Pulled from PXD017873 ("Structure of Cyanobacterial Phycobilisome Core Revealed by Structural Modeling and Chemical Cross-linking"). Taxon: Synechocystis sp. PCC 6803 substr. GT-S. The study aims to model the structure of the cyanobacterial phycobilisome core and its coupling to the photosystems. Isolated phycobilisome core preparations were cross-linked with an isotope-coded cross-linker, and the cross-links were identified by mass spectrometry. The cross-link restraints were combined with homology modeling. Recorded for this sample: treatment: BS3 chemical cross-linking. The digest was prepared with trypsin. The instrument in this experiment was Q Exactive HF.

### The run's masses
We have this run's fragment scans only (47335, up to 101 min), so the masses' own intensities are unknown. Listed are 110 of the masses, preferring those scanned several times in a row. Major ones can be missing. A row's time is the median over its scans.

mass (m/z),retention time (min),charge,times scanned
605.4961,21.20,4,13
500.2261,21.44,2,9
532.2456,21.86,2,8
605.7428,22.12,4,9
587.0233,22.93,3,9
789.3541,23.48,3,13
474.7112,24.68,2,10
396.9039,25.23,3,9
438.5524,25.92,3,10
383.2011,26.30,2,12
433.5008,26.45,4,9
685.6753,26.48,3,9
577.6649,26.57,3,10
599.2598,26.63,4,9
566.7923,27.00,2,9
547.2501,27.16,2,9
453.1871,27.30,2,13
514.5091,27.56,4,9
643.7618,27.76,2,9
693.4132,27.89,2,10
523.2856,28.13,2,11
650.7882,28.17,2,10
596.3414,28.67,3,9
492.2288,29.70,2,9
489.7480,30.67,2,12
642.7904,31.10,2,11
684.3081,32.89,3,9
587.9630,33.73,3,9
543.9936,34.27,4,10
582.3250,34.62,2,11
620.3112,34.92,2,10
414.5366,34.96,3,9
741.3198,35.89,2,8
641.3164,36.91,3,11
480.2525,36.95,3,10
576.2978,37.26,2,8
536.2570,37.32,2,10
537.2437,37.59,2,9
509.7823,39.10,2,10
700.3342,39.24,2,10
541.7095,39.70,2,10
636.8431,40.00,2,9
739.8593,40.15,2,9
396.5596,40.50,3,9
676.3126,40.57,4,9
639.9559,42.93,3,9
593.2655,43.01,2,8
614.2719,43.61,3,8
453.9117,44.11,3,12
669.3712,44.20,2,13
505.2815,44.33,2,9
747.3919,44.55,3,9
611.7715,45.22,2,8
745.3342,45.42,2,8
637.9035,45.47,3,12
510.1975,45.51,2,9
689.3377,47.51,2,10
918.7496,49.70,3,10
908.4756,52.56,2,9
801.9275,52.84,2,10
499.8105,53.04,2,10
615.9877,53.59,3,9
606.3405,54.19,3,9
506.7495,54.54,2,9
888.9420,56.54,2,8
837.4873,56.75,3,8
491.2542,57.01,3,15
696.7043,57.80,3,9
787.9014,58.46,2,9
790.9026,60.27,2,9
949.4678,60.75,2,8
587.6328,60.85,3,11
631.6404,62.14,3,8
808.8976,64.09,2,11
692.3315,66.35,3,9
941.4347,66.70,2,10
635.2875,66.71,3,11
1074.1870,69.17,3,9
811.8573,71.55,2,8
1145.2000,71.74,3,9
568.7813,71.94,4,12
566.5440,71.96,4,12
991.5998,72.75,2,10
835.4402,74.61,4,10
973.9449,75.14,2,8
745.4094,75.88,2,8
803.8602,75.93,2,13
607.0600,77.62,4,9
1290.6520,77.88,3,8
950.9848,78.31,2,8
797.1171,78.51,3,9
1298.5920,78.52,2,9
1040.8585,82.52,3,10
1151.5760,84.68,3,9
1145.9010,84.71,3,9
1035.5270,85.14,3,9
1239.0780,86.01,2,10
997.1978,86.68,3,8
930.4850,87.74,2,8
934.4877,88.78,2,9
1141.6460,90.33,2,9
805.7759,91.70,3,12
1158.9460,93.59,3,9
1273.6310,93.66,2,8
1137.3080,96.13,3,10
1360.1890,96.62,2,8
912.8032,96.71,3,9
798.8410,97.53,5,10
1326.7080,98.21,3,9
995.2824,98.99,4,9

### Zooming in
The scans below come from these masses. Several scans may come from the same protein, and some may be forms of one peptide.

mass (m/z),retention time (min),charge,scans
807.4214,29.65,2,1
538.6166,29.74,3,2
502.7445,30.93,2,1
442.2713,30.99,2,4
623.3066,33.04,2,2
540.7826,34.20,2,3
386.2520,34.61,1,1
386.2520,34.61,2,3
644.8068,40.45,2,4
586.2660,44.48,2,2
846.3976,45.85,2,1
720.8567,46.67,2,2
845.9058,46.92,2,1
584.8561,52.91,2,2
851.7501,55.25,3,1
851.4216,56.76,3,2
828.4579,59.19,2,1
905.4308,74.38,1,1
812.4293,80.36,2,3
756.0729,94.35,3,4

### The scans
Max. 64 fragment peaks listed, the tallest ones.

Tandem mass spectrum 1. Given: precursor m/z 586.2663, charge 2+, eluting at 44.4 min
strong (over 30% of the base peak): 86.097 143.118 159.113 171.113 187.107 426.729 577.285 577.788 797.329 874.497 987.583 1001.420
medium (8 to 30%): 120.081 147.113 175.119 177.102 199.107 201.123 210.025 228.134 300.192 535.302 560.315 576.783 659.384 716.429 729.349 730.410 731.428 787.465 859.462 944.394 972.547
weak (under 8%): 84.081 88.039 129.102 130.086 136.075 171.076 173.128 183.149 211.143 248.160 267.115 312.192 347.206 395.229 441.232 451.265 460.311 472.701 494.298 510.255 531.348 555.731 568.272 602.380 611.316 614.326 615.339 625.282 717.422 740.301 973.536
Peaks accounted for:
ion	m/z
y(1)	147.113
y(2)	248.160
y(3)	395.229
y(4)	510.255
y(5)	625.282
y(7)	797.329
y(8)	944.394
y(8) 2+	472.701
y(9)	1001.420
b(2)	171.113
b(3)	228.134
y(1)-H2O	129.102
y(1)-NH3	130.086
a(2)	143.118
imm(K-NH3)	84.081
imm(D)	88.039
imm(F)	120.081
Top hit: AVGFGDDDFTK (0.99)
From: Dihydroxy-acid dehydratase (ilvD, P74689)

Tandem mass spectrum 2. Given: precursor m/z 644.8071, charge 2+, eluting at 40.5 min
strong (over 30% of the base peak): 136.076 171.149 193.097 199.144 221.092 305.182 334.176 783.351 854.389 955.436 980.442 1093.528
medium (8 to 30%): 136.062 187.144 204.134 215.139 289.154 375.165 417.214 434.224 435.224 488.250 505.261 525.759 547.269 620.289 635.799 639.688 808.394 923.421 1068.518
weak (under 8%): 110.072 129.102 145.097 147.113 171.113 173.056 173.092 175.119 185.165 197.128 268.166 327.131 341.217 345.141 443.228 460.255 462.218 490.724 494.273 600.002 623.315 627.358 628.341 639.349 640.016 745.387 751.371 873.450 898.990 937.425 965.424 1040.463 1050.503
Peaks accounted for: none
Top hit: unassigned

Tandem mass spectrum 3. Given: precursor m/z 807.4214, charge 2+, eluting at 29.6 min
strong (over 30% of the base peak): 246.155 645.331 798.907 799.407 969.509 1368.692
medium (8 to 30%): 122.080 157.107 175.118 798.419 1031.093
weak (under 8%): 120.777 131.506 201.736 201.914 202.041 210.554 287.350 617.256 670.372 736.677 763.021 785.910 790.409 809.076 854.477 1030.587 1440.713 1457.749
Peaks accounted for:
ion	m/z
y(1)	175.118
y(2)	246.155
y(6)	645.331
y(14)	1457.749
b(6)	670.372
b(8)	854.477
b(9)	969.509
b(13)	1368.692
y(1)-H2O	157.107
y(14)-NH3	1440.713
p-H2O 2+	798.419
p-NH3 2+	798.907
p-NH3 2+ 13C	799.407
Top hit: RQSQAVIADAQAEAR (0.90)
From: ATP synthase subunit b' (atpF2, P27183)

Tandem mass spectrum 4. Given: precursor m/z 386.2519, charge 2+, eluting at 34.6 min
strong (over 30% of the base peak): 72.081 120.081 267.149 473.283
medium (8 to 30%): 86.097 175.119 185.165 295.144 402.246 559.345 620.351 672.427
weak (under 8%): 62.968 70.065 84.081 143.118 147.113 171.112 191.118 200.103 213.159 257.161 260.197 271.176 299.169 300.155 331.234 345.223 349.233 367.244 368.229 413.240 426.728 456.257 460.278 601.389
Peaks accounted for:
ion	m/z
y(1)	147.113
y(2)	260.197
y(3)	331.234
y(4)	460.278
y(5)	559.345
y(6)	672.427
b(2)	213.159
a(2)	185.165
internal VEA	300.155
internal LVEA	413.240
imm(V)	72.081
imm(K-NH3)	84.081
imm(L/I)	86.097
Top hit: VLVEAIK (0.99)
From: Dihydroxy-acid dehydratase (ilvD, P74689)

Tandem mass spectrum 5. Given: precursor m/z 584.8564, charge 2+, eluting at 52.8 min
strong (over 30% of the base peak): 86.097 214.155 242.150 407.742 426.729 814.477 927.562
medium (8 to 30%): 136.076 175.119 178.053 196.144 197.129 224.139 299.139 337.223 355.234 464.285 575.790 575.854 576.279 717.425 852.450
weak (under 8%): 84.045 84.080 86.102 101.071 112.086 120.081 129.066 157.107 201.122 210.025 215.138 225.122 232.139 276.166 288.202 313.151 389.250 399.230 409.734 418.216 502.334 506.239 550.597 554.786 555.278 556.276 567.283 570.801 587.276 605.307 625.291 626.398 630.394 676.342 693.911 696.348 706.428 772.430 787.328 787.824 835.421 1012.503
Peaks accounted for:
ion	m/z
y(1)	175.119
y(2)	276.166
y(3)	389.250
y(4)	502.334
y(5)	630.394
y(6)	717.425
y(7)	814.477
y(7) 2+	407.742
y(8)	927.562
y(8) 2+	464.285
b(2)	242.150
b(3)	355.234
y(1)-H2O	157.107
y(7)-NH3 2+	399.230
b(2)-H2O	224.139
b(2)-NH3	225.122
b(3)-H2O	337.223
a(1)	101.071
a(2)	214.155
p-H2O 2+	575.854
internal LT-H2O	197.129
internal LT	215.138
internal PSQ	313.151
imm(Q-NH3)	84.045
imm(L/I)	86.097
imm(R-NH3)	112.086
Top hit: QILPSQILTR (0.99)
From: Dihydroxy-acid dehydratase (ilvD, P74689)

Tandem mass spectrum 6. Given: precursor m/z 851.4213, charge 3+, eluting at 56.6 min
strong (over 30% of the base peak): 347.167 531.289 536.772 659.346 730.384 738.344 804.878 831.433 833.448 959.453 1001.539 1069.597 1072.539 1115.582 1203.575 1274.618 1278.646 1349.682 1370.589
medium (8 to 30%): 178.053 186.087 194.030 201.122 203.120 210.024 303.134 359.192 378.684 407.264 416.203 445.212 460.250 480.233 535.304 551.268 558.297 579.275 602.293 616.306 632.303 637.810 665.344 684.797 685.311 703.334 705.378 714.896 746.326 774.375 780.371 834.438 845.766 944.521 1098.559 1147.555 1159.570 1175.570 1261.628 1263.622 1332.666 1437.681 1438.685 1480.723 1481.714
Peaks accounted for:
ion	m/z
y(3)	347.167
y(4)	460.250
y(5)	531.289
y(6)	659.346
y(7)	730.384
y(8)	831.433
y(9)	944.521
y(10)	1001.539
y(11)	1115.582
y(11) 2+	558.297
y(12)	1278.646
y(13)	1349.682
y(14)	1480.723
b(6)	616.306
b(7)	703.334
b(8)	774.375
b(9) 2+	416.203
b(10)	959.453
b(10) 2+	480.233
b(11)	1072.539
b(11) 2+	536.772
b(12)	1203.575
b(12) 2+	602.293
b(13)	1274.618
b(13) 2+	637.810
b(14)	1437.681
b(16) 2+	804.878
y(11)-NH3	1098.559
y(12)-NH3	1261.628
y(13)-NH3	1332.666
b(8)-H2O 2+	378.684
internal GQ	186.087
b(14) 13C	1438.685
y(14) 13C	1481.714
Top hit: RGETTASAGQLMAYNGLTAQALGDR (0.99)
From: Sll0529 protein (sll0529, Q55517)

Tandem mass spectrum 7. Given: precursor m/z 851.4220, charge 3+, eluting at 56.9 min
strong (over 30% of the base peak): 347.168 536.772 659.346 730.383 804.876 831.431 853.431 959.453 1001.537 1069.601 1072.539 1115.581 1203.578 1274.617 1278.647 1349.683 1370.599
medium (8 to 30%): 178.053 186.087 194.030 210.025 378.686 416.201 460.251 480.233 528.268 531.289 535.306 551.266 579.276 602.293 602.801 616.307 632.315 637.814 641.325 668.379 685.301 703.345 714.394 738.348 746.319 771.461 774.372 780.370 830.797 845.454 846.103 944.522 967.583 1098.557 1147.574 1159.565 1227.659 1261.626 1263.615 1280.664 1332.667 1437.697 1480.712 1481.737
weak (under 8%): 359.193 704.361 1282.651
Same precursor as scan 6 and at about the same time. The peaks in common include that scan's y(7), y(8), y(9), y(10), y(11), y(12), y(13) and y(14).
Peaks accounted for:
ion	m/z
y(3)	347.168
y(4)	460.251
y(5)	531.289
y(6)	659.346
y(7)	730.383
y(8)	831.431
y(9)	944.522
y(10)	1001.537
y(11)	1115.581
y(12)	1278.647
y(13)	1349.683
y(14)	1480.712
b(6)	616.307
b(7)	703.345
b(8)	774.372
b(9) 2+	416.201
b(10)	959.453
b(10) 2+	480.233
b(11)	1072.539
b(11) 2+	536.772
b(12)	1203.578
b(12) 2+	602.293
b(13)	1274.617
b(13) 2+	637.814
b(16) 2+	804.876
y(11)-NH3	1098.557
y(12)-NH3	1261.626
y(13)-NH3	1332.667
b(8)-H2O 2+	378.686
internal GQ	186.087
Top hit: RGETTASAGQLMAYNGLTAQALGDR (0.99)
From: Sll0529 protein (sll0529, Q55517)

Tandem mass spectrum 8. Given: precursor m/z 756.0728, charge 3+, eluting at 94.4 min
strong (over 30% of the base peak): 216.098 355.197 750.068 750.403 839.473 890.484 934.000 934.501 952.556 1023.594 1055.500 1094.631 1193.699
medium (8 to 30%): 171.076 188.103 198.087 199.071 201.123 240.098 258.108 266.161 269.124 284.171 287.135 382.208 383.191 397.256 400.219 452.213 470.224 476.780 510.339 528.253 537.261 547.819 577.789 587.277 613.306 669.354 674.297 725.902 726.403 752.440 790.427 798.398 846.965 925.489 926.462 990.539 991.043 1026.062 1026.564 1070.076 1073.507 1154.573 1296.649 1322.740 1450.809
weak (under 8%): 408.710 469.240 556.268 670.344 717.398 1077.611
Peaks accounted for:
ion	m/z
y(2)	284.171
y(3)	397.256
y(4)	510.339
y(6)	752.440
y(7)	839.473
y(8)	952.556
y(8) 2+	476.780
y(9)	1023.594
y(10)	1094.631
y(10) 2+	547.819
y(11)	1193.699
y(12)	1322.740
y(13)	1450.809
y(13) 2+	725.902
y(14) 2+	790.427
y(15) 2+	846.965
y(16) 2+	890.484
y(17) 2+	934.000
y(18) 2+	990.539
y(19) 2+	1026.062
b(2)	216.098
b(3)	287.135
b(4)	400.219
b(10)	1073.507
y(2)-H2O	266.161
y(10)-NH3	1077.611
y(13)-NH3 2+	717.398
y(17)-NH3 2+	925.489
b(2)-H2O	198.087
b(2)-NH3	199.071
b(3)-H2O	269.124
b(4)-H2O	382.208
b(4)-NH3	383.191
b(5)-H2O	469.240
b(5)-NH3	470.224
b(6)-H2O	556.268
b(7)-H2O	669.354
b(7)-NH3	670.344
b(8)-H2O	798.398
b(9)-H2O	926.462
b(10)-H2O	1055.500
b(11)-H2O	1154.573
b(13)-H2O	1296.649
a(2)	188.103
p-H2O 3+	750.068
p-NH3 3+	750.403
internal LS	201.123
internal EQ-H2O	240.098
internal EQ	258.108
y(13) 2+ 13C	726.403
y(17) 2+ 13C	934.501
y(18) 2+ 13C	991.043
y(19) 2+ 13C	1026.564
Top hit: QSALSSLEQEVAALSNQILHK (0.99)
From: ATP synthase subunit b' (atpF2, P27183)

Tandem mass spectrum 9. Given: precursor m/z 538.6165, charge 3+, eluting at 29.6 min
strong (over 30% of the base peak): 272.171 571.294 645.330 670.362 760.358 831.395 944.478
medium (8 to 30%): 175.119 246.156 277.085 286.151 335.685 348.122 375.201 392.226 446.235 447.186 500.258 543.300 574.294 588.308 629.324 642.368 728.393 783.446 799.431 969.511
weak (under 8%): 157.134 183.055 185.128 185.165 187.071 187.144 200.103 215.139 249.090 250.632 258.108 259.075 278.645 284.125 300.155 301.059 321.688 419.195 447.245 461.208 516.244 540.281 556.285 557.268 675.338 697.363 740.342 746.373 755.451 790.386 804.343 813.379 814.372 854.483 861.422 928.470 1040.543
The same neutral mass as scan 3, in a different charge state and at about the same time. The peaks in common include scan 3's b(6), b(8), b(9), y(1), y(2) and y(6).
Peaks accounted for:
ion	m/z
y(1)	175.119
y(2)	246.156
y(3)	375.201
y(4)	446.235
y(5)	574.294
y(6)	645.330
y(7)	760.358
y(8)	831.395
y(9)	944.478
b(4)	500.258
b(4) 2+	250.632
b(5)	571.294
b(5) 2+	286.151
b(6)	670.362
b(6) 2+	335.685
b(7)	783.446
b(7) 2+	392.226
b(8)	854.483
b(9)	969.511
b(10)	1040.543
y(5)-H2O	556.285
y(5)-NH3	557.268
y(5)-H2O 2+	278.645
y(8)-H2O	813.379
y(8)-NH3	814.372
a(5)	543.300
a(6)	642.368
a(7)	755.451
internal IA-CO	157.134
internal IA	185.128
internal AD	187.071
internal QA	200.103
internal ADA	258.108
internal IAD	300.155
Top hit: RQSQAVIADAQAEAR (0.99)
From: ATP synthase subunit b' (atpF2, P27183)
Further peaks fit a co-eluting peptide: M(+15.99)EAVLEDPR [z=2] - y(2) 272.171, b(2) 277.085, b(3) 348.122, y(4) 516.244, y(5) 629.324, y(6) 728.393, y(7) 799.431, b(7) 804.343, y(8) 928.470

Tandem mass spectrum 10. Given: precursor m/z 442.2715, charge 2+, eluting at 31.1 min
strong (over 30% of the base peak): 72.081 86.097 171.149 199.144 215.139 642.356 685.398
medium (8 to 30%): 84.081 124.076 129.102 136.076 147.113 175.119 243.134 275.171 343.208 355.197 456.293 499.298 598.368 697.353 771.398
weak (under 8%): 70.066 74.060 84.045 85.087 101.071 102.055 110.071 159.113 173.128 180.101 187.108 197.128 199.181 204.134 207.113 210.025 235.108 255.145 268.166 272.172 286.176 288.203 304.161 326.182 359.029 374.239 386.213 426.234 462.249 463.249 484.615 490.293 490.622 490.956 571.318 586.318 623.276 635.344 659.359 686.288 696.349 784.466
Peaks accounted for:
ion	m/z
y(1)	175.119
y(2)	272.172
y(3)	386.213
y(4)	499.298
y(5)	598.368
y(6)	685.398
y(7)	784.466
b(2)	199.144
b(3)	286.176
y(2)-NH3	255.145
b(3)-H2O	268.166
a(2)	171.149
internal VS-CO	159.113
internal VS	187.108
imm(P)	70.066
imm(V)	72.081
imm(L/I)	86.097
Top hit: VVSVINPR (0.99)
From: Sll0529 protein (sll0529, Q55517)

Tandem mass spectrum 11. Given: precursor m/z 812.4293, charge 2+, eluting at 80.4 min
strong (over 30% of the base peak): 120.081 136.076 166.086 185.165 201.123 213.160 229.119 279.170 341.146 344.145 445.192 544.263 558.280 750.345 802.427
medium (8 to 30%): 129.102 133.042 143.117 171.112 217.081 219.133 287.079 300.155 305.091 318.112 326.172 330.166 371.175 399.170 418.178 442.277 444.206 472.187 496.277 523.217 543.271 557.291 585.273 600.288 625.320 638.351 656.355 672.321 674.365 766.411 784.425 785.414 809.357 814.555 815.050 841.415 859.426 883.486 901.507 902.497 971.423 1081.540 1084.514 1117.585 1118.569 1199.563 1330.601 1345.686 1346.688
Peaks accounted for:
ion	m/z
y(1)	166.086
y(2)	279.170
b(2)	213.160
b(7)	674.365
b(9)	802.427
b(10)	901.507
b(12)	1117.585
b(14)	1345.686
b(6)-H2O	543.271
b(7)-H2O	656.355
b(9)-H2O	784.425
b(10)-H2O	883.486
a(2)	185.165
internal TDI	330.166
internal DID	344.145
internal TDID	445.192
imm(F)	120.081
b(14) 13C	1346.688
Top hit: LVSSSSLGAVTDIDLF (0.90)
From: Dihydroxy-acid dehydratase (ilvD, P74689)

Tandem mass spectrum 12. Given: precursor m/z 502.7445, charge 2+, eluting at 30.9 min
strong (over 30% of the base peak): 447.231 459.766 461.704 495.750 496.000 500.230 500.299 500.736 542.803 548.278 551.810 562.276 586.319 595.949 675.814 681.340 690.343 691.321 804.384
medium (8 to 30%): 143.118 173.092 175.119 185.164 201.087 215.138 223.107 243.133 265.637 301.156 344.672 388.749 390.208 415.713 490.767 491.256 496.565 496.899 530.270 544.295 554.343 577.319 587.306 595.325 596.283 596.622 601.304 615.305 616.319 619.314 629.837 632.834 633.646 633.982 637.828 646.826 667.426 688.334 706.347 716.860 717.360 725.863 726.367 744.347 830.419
Peaks accounted for:
ion	m/z
y(1)	175.119
y(3)	390.208
y(4)	447.231
Top hit: LWEEGSQR (0.90)
From: Aspartyl/glutamyl-tRNA(Asn/Gln) amidotransferase subunit B (gatB, P74215)

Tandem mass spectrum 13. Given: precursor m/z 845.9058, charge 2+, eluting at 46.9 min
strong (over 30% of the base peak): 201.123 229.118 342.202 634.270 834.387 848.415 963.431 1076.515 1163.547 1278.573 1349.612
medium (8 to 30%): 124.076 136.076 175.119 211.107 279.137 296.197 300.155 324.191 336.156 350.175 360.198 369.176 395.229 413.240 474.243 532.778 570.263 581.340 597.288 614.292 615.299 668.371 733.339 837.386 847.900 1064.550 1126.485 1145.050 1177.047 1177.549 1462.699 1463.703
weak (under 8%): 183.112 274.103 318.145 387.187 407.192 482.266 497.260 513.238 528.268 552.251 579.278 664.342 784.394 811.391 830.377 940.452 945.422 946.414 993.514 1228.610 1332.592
Peaks accounted for:
ion	m/z
y(1)	175.119
y(3)	360.198
y(4)	474.243
y(5)	634.270
y(6)	733.339
y(7)	834.387
y(8)	963.431
y(9)	1076.515
y(10)	1163.547
y(11)	1278.573
y(12)	1349.612
y(13)	1462.699
b(2)	229.118
b(3)	342.202
b(4)	413.240
b(5)	528.268
b(6)	615.299
y(8)-H2O	945.422
y(12)-NH3	1332.592
b(2)-H2O	211.107
b(3)-H2O	324.191
b(4)-H2O	395.229
b(6)-H2O	597.288
a(2)	201.123
p-NH3 2+	837.386
internal ADS	274.103
internal IAD	300.155
internal IADS	387.187
y(13) 13C	1463.703
Top hit: EVIADSIETVC(+57.02)NGQR (0.99)
From: Dihydroxy-acid dehydratase (ilvD, P74689)

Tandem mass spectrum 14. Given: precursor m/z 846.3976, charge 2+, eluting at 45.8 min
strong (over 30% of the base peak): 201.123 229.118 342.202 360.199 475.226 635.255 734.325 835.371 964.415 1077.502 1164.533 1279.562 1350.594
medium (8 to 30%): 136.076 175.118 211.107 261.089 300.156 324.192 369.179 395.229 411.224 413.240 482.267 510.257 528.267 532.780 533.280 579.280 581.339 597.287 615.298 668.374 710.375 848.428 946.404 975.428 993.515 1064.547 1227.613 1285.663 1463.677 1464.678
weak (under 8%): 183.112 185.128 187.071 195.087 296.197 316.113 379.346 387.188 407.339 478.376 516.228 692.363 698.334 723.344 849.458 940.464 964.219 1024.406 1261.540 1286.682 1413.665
Compared with scan 13, this peptide measures about 0.98 Da heavier. Recurring here: scan 13's b(2), b(3), b(4), b(5), b(6), y(1) and y(3). Shifted by that mass: scan 13's y(4) to 475.226, y(5) to 635.255, y(6) to 734.325, y(7) to 835.371, y(8) to 964.415.
Peaks accounted for:
ion	m/z
y(1)	175.118
y(3)	360.199
y(4)	475.226
y(5)	635.255
y(6)	734.325
y(7)	835.371
y(8)	964.415
y(9)	1077.502
y(10)	1164.533
y(11)	1279.562
y(12)	1350.594
y(13)	1463.677
b(2)	229.118
b(3)	342.202
b(4)	413.240
b(5)	528.267
b(6)	615.298
y(8)-H2O	946.404
y(11)-H2O	1261.540
y(13)-H2O 2+	723.344
b(2)-H2O	211.107
b(3)-H2O	324.192
b(4)-H2O	395.229
b(5)-H2O	510.257
b(6)-H2O	597.287
b(7)-H2O	710.375
b(9)-H2O	940.464
a(2)	201.123
internal IA	185.128
internal AD	187.071
internal IAD	300.156
internal IADS	387.188
y(13) 13C	1464.678
Top hit: EVIADSIETVC(+57.02)N(+0.98)GQR (0.99)
From: Dihydroxy-acid dehydratase (ilvD, P74689)

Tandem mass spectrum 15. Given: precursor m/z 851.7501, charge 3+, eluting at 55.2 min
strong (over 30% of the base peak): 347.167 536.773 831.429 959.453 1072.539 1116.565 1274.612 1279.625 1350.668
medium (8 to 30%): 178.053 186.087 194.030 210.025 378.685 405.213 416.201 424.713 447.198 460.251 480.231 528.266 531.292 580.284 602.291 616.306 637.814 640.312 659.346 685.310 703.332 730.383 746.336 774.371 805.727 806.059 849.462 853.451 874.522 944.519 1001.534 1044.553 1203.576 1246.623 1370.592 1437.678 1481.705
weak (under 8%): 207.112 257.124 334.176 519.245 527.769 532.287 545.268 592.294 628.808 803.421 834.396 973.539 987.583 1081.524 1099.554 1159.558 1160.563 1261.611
Compared with scan 7, this peptide measures about 0.98 Da heavier. The peaks in common include that scan's y(3), y(4), y(5), y(6), y(7), y(8), y(9) and y(10). Shifted by that mass: scan 7's y(11) to 1116.565, y(12) to 1279.625, y(13) to 1350.668, y(14) to 1481.705.
Peaks accounted for:
ion	m/z
y(3)	347.167
y(4)	460.251
y(5)	531.292
y(6)	659.346
y(7)	730.383
y(8)	831.429
y(9)	944.519
y(10)	1001.534
y(11)	1116.565
y(12)	1279.625
y(12) 2+	640.312
y(13)	1350.668
y(14)	1481.705
b(5)	545.268
b(6)	616.306
b(7)	703.332
b(8)	774.371
b(9) 2+	416.201
b(10)	959.453
b(10) 2+	480.231
b(11)	1072.539
b(11) 2+	536.773
b(12)	1203.576
b(12) 2+	602.291
b(13)	1274.612
b(13) 2+	637.814
b(14)	1437.678
y(12)-H2O	1261.611
b(8)-H2O 2+	378.685
b(11)-H2O 2+	527.769
b(13)-H2O 2+	628.808
a(13)	1246.623
internal GQ	186.087
internal AGQ	257.124
Top hit: RGETTASAGQLMAYN(+0.98)GLTAQALGDR (0.99)
From: Sll0529 protein (sll0529, Q55517)

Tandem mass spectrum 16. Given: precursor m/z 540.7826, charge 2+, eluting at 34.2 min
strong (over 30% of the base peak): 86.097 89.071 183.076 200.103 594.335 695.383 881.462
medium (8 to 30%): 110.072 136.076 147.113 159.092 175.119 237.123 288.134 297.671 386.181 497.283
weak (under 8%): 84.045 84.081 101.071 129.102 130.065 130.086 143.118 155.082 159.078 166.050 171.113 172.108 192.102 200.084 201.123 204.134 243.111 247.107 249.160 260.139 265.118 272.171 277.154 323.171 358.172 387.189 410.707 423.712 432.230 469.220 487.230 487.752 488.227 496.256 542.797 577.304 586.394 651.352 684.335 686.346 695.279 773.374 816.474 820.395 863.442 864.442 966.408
Peaks accounted for:
ion	m/z
y(1)	175.119
y(2)	272.171
y(4)	497.283
y(5)	594.335
y(5) 2+	297.671
y(6)	695.383
y(7)	881.462
b(2)	200.103
b(3)	386.181
b(4)	487.230
y(5)-NH3	577.304
y(7)-NH3	864.442
y(7)-H2O 2+	432.230
y(8)-H2O 2+	496.256
b(2)-NH3	183.076
b(4)-H2O	469.220
a(2)	172.108
internal WT-CO	260.139
internal WT	288.134
internal PPQ	323.171
imm(Q-NH3)	84.045
imm(Q)	101.071
imm(W)	159.092
Top hit: AQWTPPQPR (0.99)
From: Dihydroxy-acid dehydratase (ilvD, P74689)

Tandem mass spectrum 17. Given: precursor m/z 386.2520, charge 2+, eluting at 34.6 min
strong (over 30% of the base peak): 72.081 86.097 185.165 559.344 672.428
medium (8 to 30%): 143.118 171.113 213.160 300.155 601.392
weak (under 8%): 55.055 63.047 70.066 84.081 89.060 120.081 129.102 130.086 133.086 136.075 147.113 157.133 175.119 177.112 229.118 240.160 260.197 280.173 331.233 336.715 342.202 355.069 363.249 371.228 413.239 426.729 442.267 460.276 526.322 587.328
The same precursor as scan 4 and at about the same time. Shared peaks include that scan's b(2), y(1), y(2), y(3), y(4), y(5) and y(6).
Peaks accounted for:
ion	m/z
y(1)	147.113
y(2)	260.197
y(3)	331.233
y(4)	460.276
y(5)	559.344
y(5) 2+	280.173
y(6)	672.428
y(6) 2+	336.715
b(2)	213.160
y(1)-H2O	129.102
y(1)-NH3	130.086
y(4)-H2O	442.267
a(2)	185.165
internal VE	229.118
internal VEA	300.155
internal LVE	342.202
internal LVEA	413.239
imm(V)	72.081
imm(K-NH3)	84.081
imm(L/I)	86.097
Top hit: VLVEAIK (0.99)
From: Dihydroxy-acid dehydratase (ilvD, P74689)

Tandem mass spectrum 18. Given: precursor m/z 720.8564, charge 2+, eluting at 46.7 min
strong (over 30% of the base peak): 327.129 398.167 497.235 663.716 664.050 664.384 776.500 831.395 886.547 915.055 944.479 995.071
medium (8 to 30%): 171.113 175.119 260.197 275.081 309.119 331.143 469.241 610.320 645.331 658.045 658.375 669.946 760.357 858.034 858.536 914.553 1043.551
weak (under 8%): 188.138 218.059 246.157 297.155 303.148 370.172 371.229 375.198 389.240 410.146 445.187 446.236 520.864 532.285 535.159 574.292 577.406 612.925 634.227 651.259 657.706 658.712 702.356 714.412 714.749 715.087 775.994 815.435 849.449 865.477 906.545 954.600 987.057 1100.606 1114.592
Relative to scan 9, the neutral mass is about 173.13 Da lighter. Shared peaks include scan 9's y(2), y(3), y(4), y(5), y(6), y(7), y(8) and y(9). Shifted by that mass: scan 9's b(4) to 327.129 (b(3) here), b(5) to 398.167 (b(4) here), b(6) to 497.235 (b(5) here), b(7) to 610.320 (b(6) here).
Peaks accounted for:
ion	m/z
y(1)	175.119
y(2)	246.157
y(3)	375.198
y(4)	446.236
y(5)	574.292
y(6)	645.331
y(7)	760.357
y(8)	831.395
y(9)	944.479
y(10)	1043.551
y(11)	1114.592
b(3)	327.129
b(4)	398.167
b(5)	497.235
b(6)	610.320
b(3)-H2O	309.119
a(4)	370.172
a(5)	469.241
internal AV	171.113
Top hit: (-17.03)-QSQAVIADAQAEAR (0.99)
From: ATP synthase subunit b' (atpF2, P27183)

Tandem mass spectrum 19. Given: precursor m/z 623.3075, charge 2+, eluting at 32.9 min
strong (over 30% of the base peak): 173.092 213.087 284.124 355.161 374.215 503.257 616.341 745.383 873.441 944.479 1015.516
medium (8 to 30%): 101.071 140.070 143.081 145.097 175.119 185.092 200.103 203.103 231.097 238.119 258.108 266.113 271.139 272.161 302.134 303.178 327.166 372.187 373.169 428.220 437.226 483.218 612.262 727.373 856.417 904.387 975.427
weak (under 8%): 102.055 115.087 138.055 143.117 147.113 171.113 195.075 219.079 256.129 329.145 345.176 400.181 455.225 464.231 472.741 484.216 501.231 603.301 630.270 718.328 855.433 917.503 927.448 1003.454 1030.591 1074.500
Peaks accounted for:
ion	m/z
y(1)	175.119
y(2)	303.178
y(3)	374.215
y(4)	503.257
y(5)	616.341
y(6)	745.383
y(7)	873.441
y(7) 2+	437.226
y(8)	944.479
y(8) 2+	472.741
y(9)	1015.516
b(2)	231.097
b(3)	302.134
b(4)	373.169
b(5)	501.231
b(6)	630.270
y(6)-H2O	727.373
y(7)-H2O	855.433
y(7)-NH3	856.417
y(7)-H2O 2+	428.220
y(8)-NH3	927.448
y(8)-NH3 2+	464.231
b(2)-H2O	213.087
b(3)-H2O	284.124
b(4)-H2O	355.161
b(5)-H2O	483.218
b(6)-H2O	612.262
a(1)	102.055
a(2)	203.103
a(4)	345.176
internal AA-CO	115.087
internal AA	143.081
internal TA-CO	145.097
internal TA	173.092
internal AQ	200.103
internal QE	258.108
internal AAQ	271.139
internal AQE	329.145
internal TAAQ	372.187
internal AAQE	400.181
imm(Q)	101.071
Top hit: ETAAQEIEAQR (0.99)
From: ATP synthase subunit b' (atpF2, P27183)

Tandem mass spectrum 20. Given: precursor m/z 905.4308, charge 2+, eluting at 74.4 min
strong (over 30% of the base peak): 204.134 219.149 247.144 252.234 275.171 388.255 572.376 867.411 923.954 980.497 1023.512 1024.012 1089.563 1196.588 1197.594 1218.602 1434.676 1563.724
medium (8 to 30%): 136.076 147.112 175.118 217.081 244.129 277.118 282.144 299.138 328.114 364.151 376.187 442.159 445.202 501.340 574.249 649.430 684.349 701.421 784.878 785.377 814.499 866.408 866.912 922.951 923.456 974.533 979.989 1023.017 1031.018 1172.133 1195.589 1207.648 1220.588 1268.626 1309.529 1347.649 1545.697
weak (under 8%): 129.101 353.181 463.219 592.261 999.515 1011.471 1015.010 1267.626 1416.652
Peaks accounted for:
ion	m/z
y(1)	147.112
y(2)	204.134
y(3)	275.171
y(4)	388.255
y(5)	501.340
y(6)	572.376
y(7)	701.421
y(8)	814.499
y(9)	974.533
y(10)	1089.563
y(11)	1218.602
y(12)	1347.649
y(13)	1434.676
y(14)	1563.724
b(2)	247.144
b(3)	376.187
b(4)	463.219
b(5)	592.261
b(11)	1309.529
y(1)-H2O	129.101
y(14)-H2O	1545.697
b(5)-H2O	574.249
a(2)	219.149
internal ES	217.081
internal FE	277.118
internal FES	364.151
Top hit: VFESEEDC(+57.02)LEAILAGK (0.99)
From: Dihydroxy-acid dehydratase (ilvD, P74689)

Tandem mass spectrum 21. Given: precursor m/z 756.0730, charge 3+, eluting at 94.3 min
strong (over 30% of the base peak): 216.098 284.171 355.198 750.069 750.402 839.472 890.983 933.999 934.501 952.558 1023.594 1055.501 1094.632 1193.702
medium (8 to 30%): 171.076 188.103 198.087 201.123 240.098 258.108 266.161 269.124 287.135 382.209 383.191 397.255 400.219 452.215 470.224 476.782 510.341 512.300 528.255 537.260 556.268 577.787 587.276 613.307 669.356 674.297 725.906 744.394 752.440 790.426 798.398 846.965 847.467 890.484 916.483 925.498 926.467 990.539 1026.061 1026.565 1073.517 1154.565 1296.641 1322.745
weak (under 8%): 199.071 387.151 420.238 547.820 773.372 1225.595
The same precursor as scan 8 and at about the same time. The peaks in common include scan 8's y(12), y(13) 2+, y(14) 2+, y(15) 2+, y(16) 2+, y(17) 2+, y(18) 2+ and y(19) 2+.
Peaks accounted for:
ion	m/z
y(2)	284.171
y(3)	397.255
y(4)	510.341
y(6)	752.440
y(7)	839.472
y(7) 2+	420.238
y(8)	952.558
y(8) 2+	476.782
y(9)	1023.594
y(9) 2+	512.300
y(10)	1094.632
y(10) 2+	547.820
y(11)	1193.702
y(12)	1322.745
y(13) 2+	725.906
y(14) 2+	790.426
y(15) 2+	846.965
y(16) 2+	890.484
y(17) 2+	933.999
y(18) 2+	990.539
y(19) 2+	1026.061
b(2)	216.098
b(3)	287.135
b(4)	400.219
b(10)	1073.517
y(2)-H2O	266.161
b(2)-H2O	198.087
b(2)-NH3	199.071
b(3)-H2O	269.124
b(4)-H2O	382.209
b(4)-NH3	383.191
b(5)-NH3	470.224
b(6)-H2O	556.268
b(7)-H2O	669.356
b(8)-H2O	798.398
b(9)-H2O	926.467
b(10)-H2O	1055.501
b(11)-H2O	1154.565
b(12)-H2O	1225.595
b(13)-H2O	1296.641
a(2)	188.103
p-H2O 3+	750.069
p-NH3 3+	750.402
internal LS	201.123
internal EQ-H2O	240.098
internal EQ	258.108
internal EQE	387.151
y(15) 2+ 13C	847.467
y(16) 2+ 13C	890.983
y(17) 2+ 13C	934.501
y(19) 2+ 13C	1026.565
Top hit: QSALSSLEQEVAALSNQILHK (0.99)
From: ATP synthase subunit b' (atpF2, P27183)

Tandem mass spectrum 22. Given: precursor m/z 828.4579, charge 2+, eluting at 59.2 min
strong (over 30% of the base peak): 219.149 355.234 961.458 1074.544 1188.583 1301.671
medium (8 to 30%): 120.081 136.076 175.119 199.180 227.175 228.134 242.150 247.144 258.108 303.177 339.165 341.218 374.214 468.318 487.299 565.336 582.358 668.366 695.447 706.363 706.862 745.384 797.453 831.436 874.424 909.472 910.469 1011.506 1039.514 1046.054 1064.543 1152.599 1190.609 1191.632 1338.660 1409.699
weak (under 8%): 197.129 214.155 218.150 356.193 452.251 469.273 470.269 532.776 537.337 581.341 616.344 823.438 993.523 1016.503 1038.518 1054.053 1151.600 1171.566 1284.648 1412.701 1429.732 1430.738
Peaks accounted for:
ion	m/z
y(1)	175.119
y(2)	303.177
y(3)	374.214
y(4)	487.299
y(5)	616.344
y(6)	745.384
y(7)	874.424
y(8)	961.458
y(9)	1074.544
y(10)	1188.583
y(11)	1301.671
y(12)	1429.732
b(2)	227.175
b(3)	355.234
b(4)	468.318
b(5)	582.358
b(6)	695.447
y(4)-NH3	470.269
y(10)-NH3	1171.566
y(11)-NH3	1284.648
y(12)-NH3	1412.701
y(12)-H2O 2+	706.363
y(12)-NH3 2+	706.862
b(5)-NH3	565.336
b(10)-H2O	1151.600
a(2)	199.180
internal LQ-CO	214.155
internal LN	228.134
internal LQ	242.150
internal LNI	341.218
internal QLN	356.193
internal LQLN	469.273
y(12) 13C	1430.738
Top hit: LLQLNISEEELAQR (0.90)
From: Dihydroxy-acid dehydratase (ilvD, P74689)

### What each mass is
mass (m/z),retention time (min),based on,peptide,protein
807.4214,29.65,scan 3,RQSQAVIADAQAEAR,atpF2
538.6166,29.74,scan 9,RQSQAVIADAQAEAR,atpF2
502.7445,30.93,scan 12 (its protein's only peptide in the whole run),LWEEGSQR,gatB (rests on one peptide)
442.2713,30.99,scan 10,VVSVINPR,Sll0529 protein (Q55517)
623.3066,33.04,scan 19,ETAAQEIEAQR,atpF2
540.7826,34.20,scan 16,AQWTPPQPR,ilvD
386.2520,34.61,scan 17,VLVEAIK,ilvD
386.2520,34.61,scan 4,VLVEAIK,ilvD
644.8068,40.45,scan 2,unassigned,-
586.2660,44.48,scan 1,AVGFGDDDFTK,ilvD
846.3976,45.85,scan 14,EVIADSIETVC(+57.02)N(+0.98)GQR,ilvD
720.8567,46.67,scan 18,(-17.03)-QSQAVIADAQAEAR,atpF2
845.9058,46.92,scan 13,EVIADSIETVC(+57.02)NGQR,ilvD
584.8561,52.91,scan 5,QILPSQILTR,ilvD
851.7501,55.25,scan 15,RGETTASAGQLMAYN(+0.98)GLTAQALGDR,Sll0529 protein (Q55517)
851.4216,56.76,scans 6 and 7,RGETTASAGQLMAYNGLTAQALGDR,Sll0529 protein (Q55517)
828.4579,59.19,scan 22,LLQLNISEEELAQR,ilvD
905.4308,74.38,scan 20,VFESEEDC(+57.02)LEAILAGK,ilvD
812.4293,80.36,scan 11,LVSSSSLGAVTDIDLF,ilvD
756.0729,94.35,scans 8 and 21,QSALSSLEQEVAALSNQILHK,atpF2

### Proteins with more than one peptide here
- Scans 1, 4, 5, 11, 13, 14, 16, 17, 20 and 22: 8 peptides of Dihydroxy-acid dehydratase (ilvD, P74689). These scans cover residues 25-35, 99-113, 238-244, 246-255, 410-425, 511-524, 526-534 and 546-561 of its 561 residues.
- Scans 3, 8, 9, 18, 19 and 21: 4 peptides of ATP synthase subunit b' (atpF2, P27183). These scans cover residues 71-85 and 104-135 of its 143 residues.
- Scans 6, 7, 10 and 15: 2 peptides of Sll0529 protein (sll0529, Q55517). These scans cover residues 630-637 and 701-725 of its 731 residues.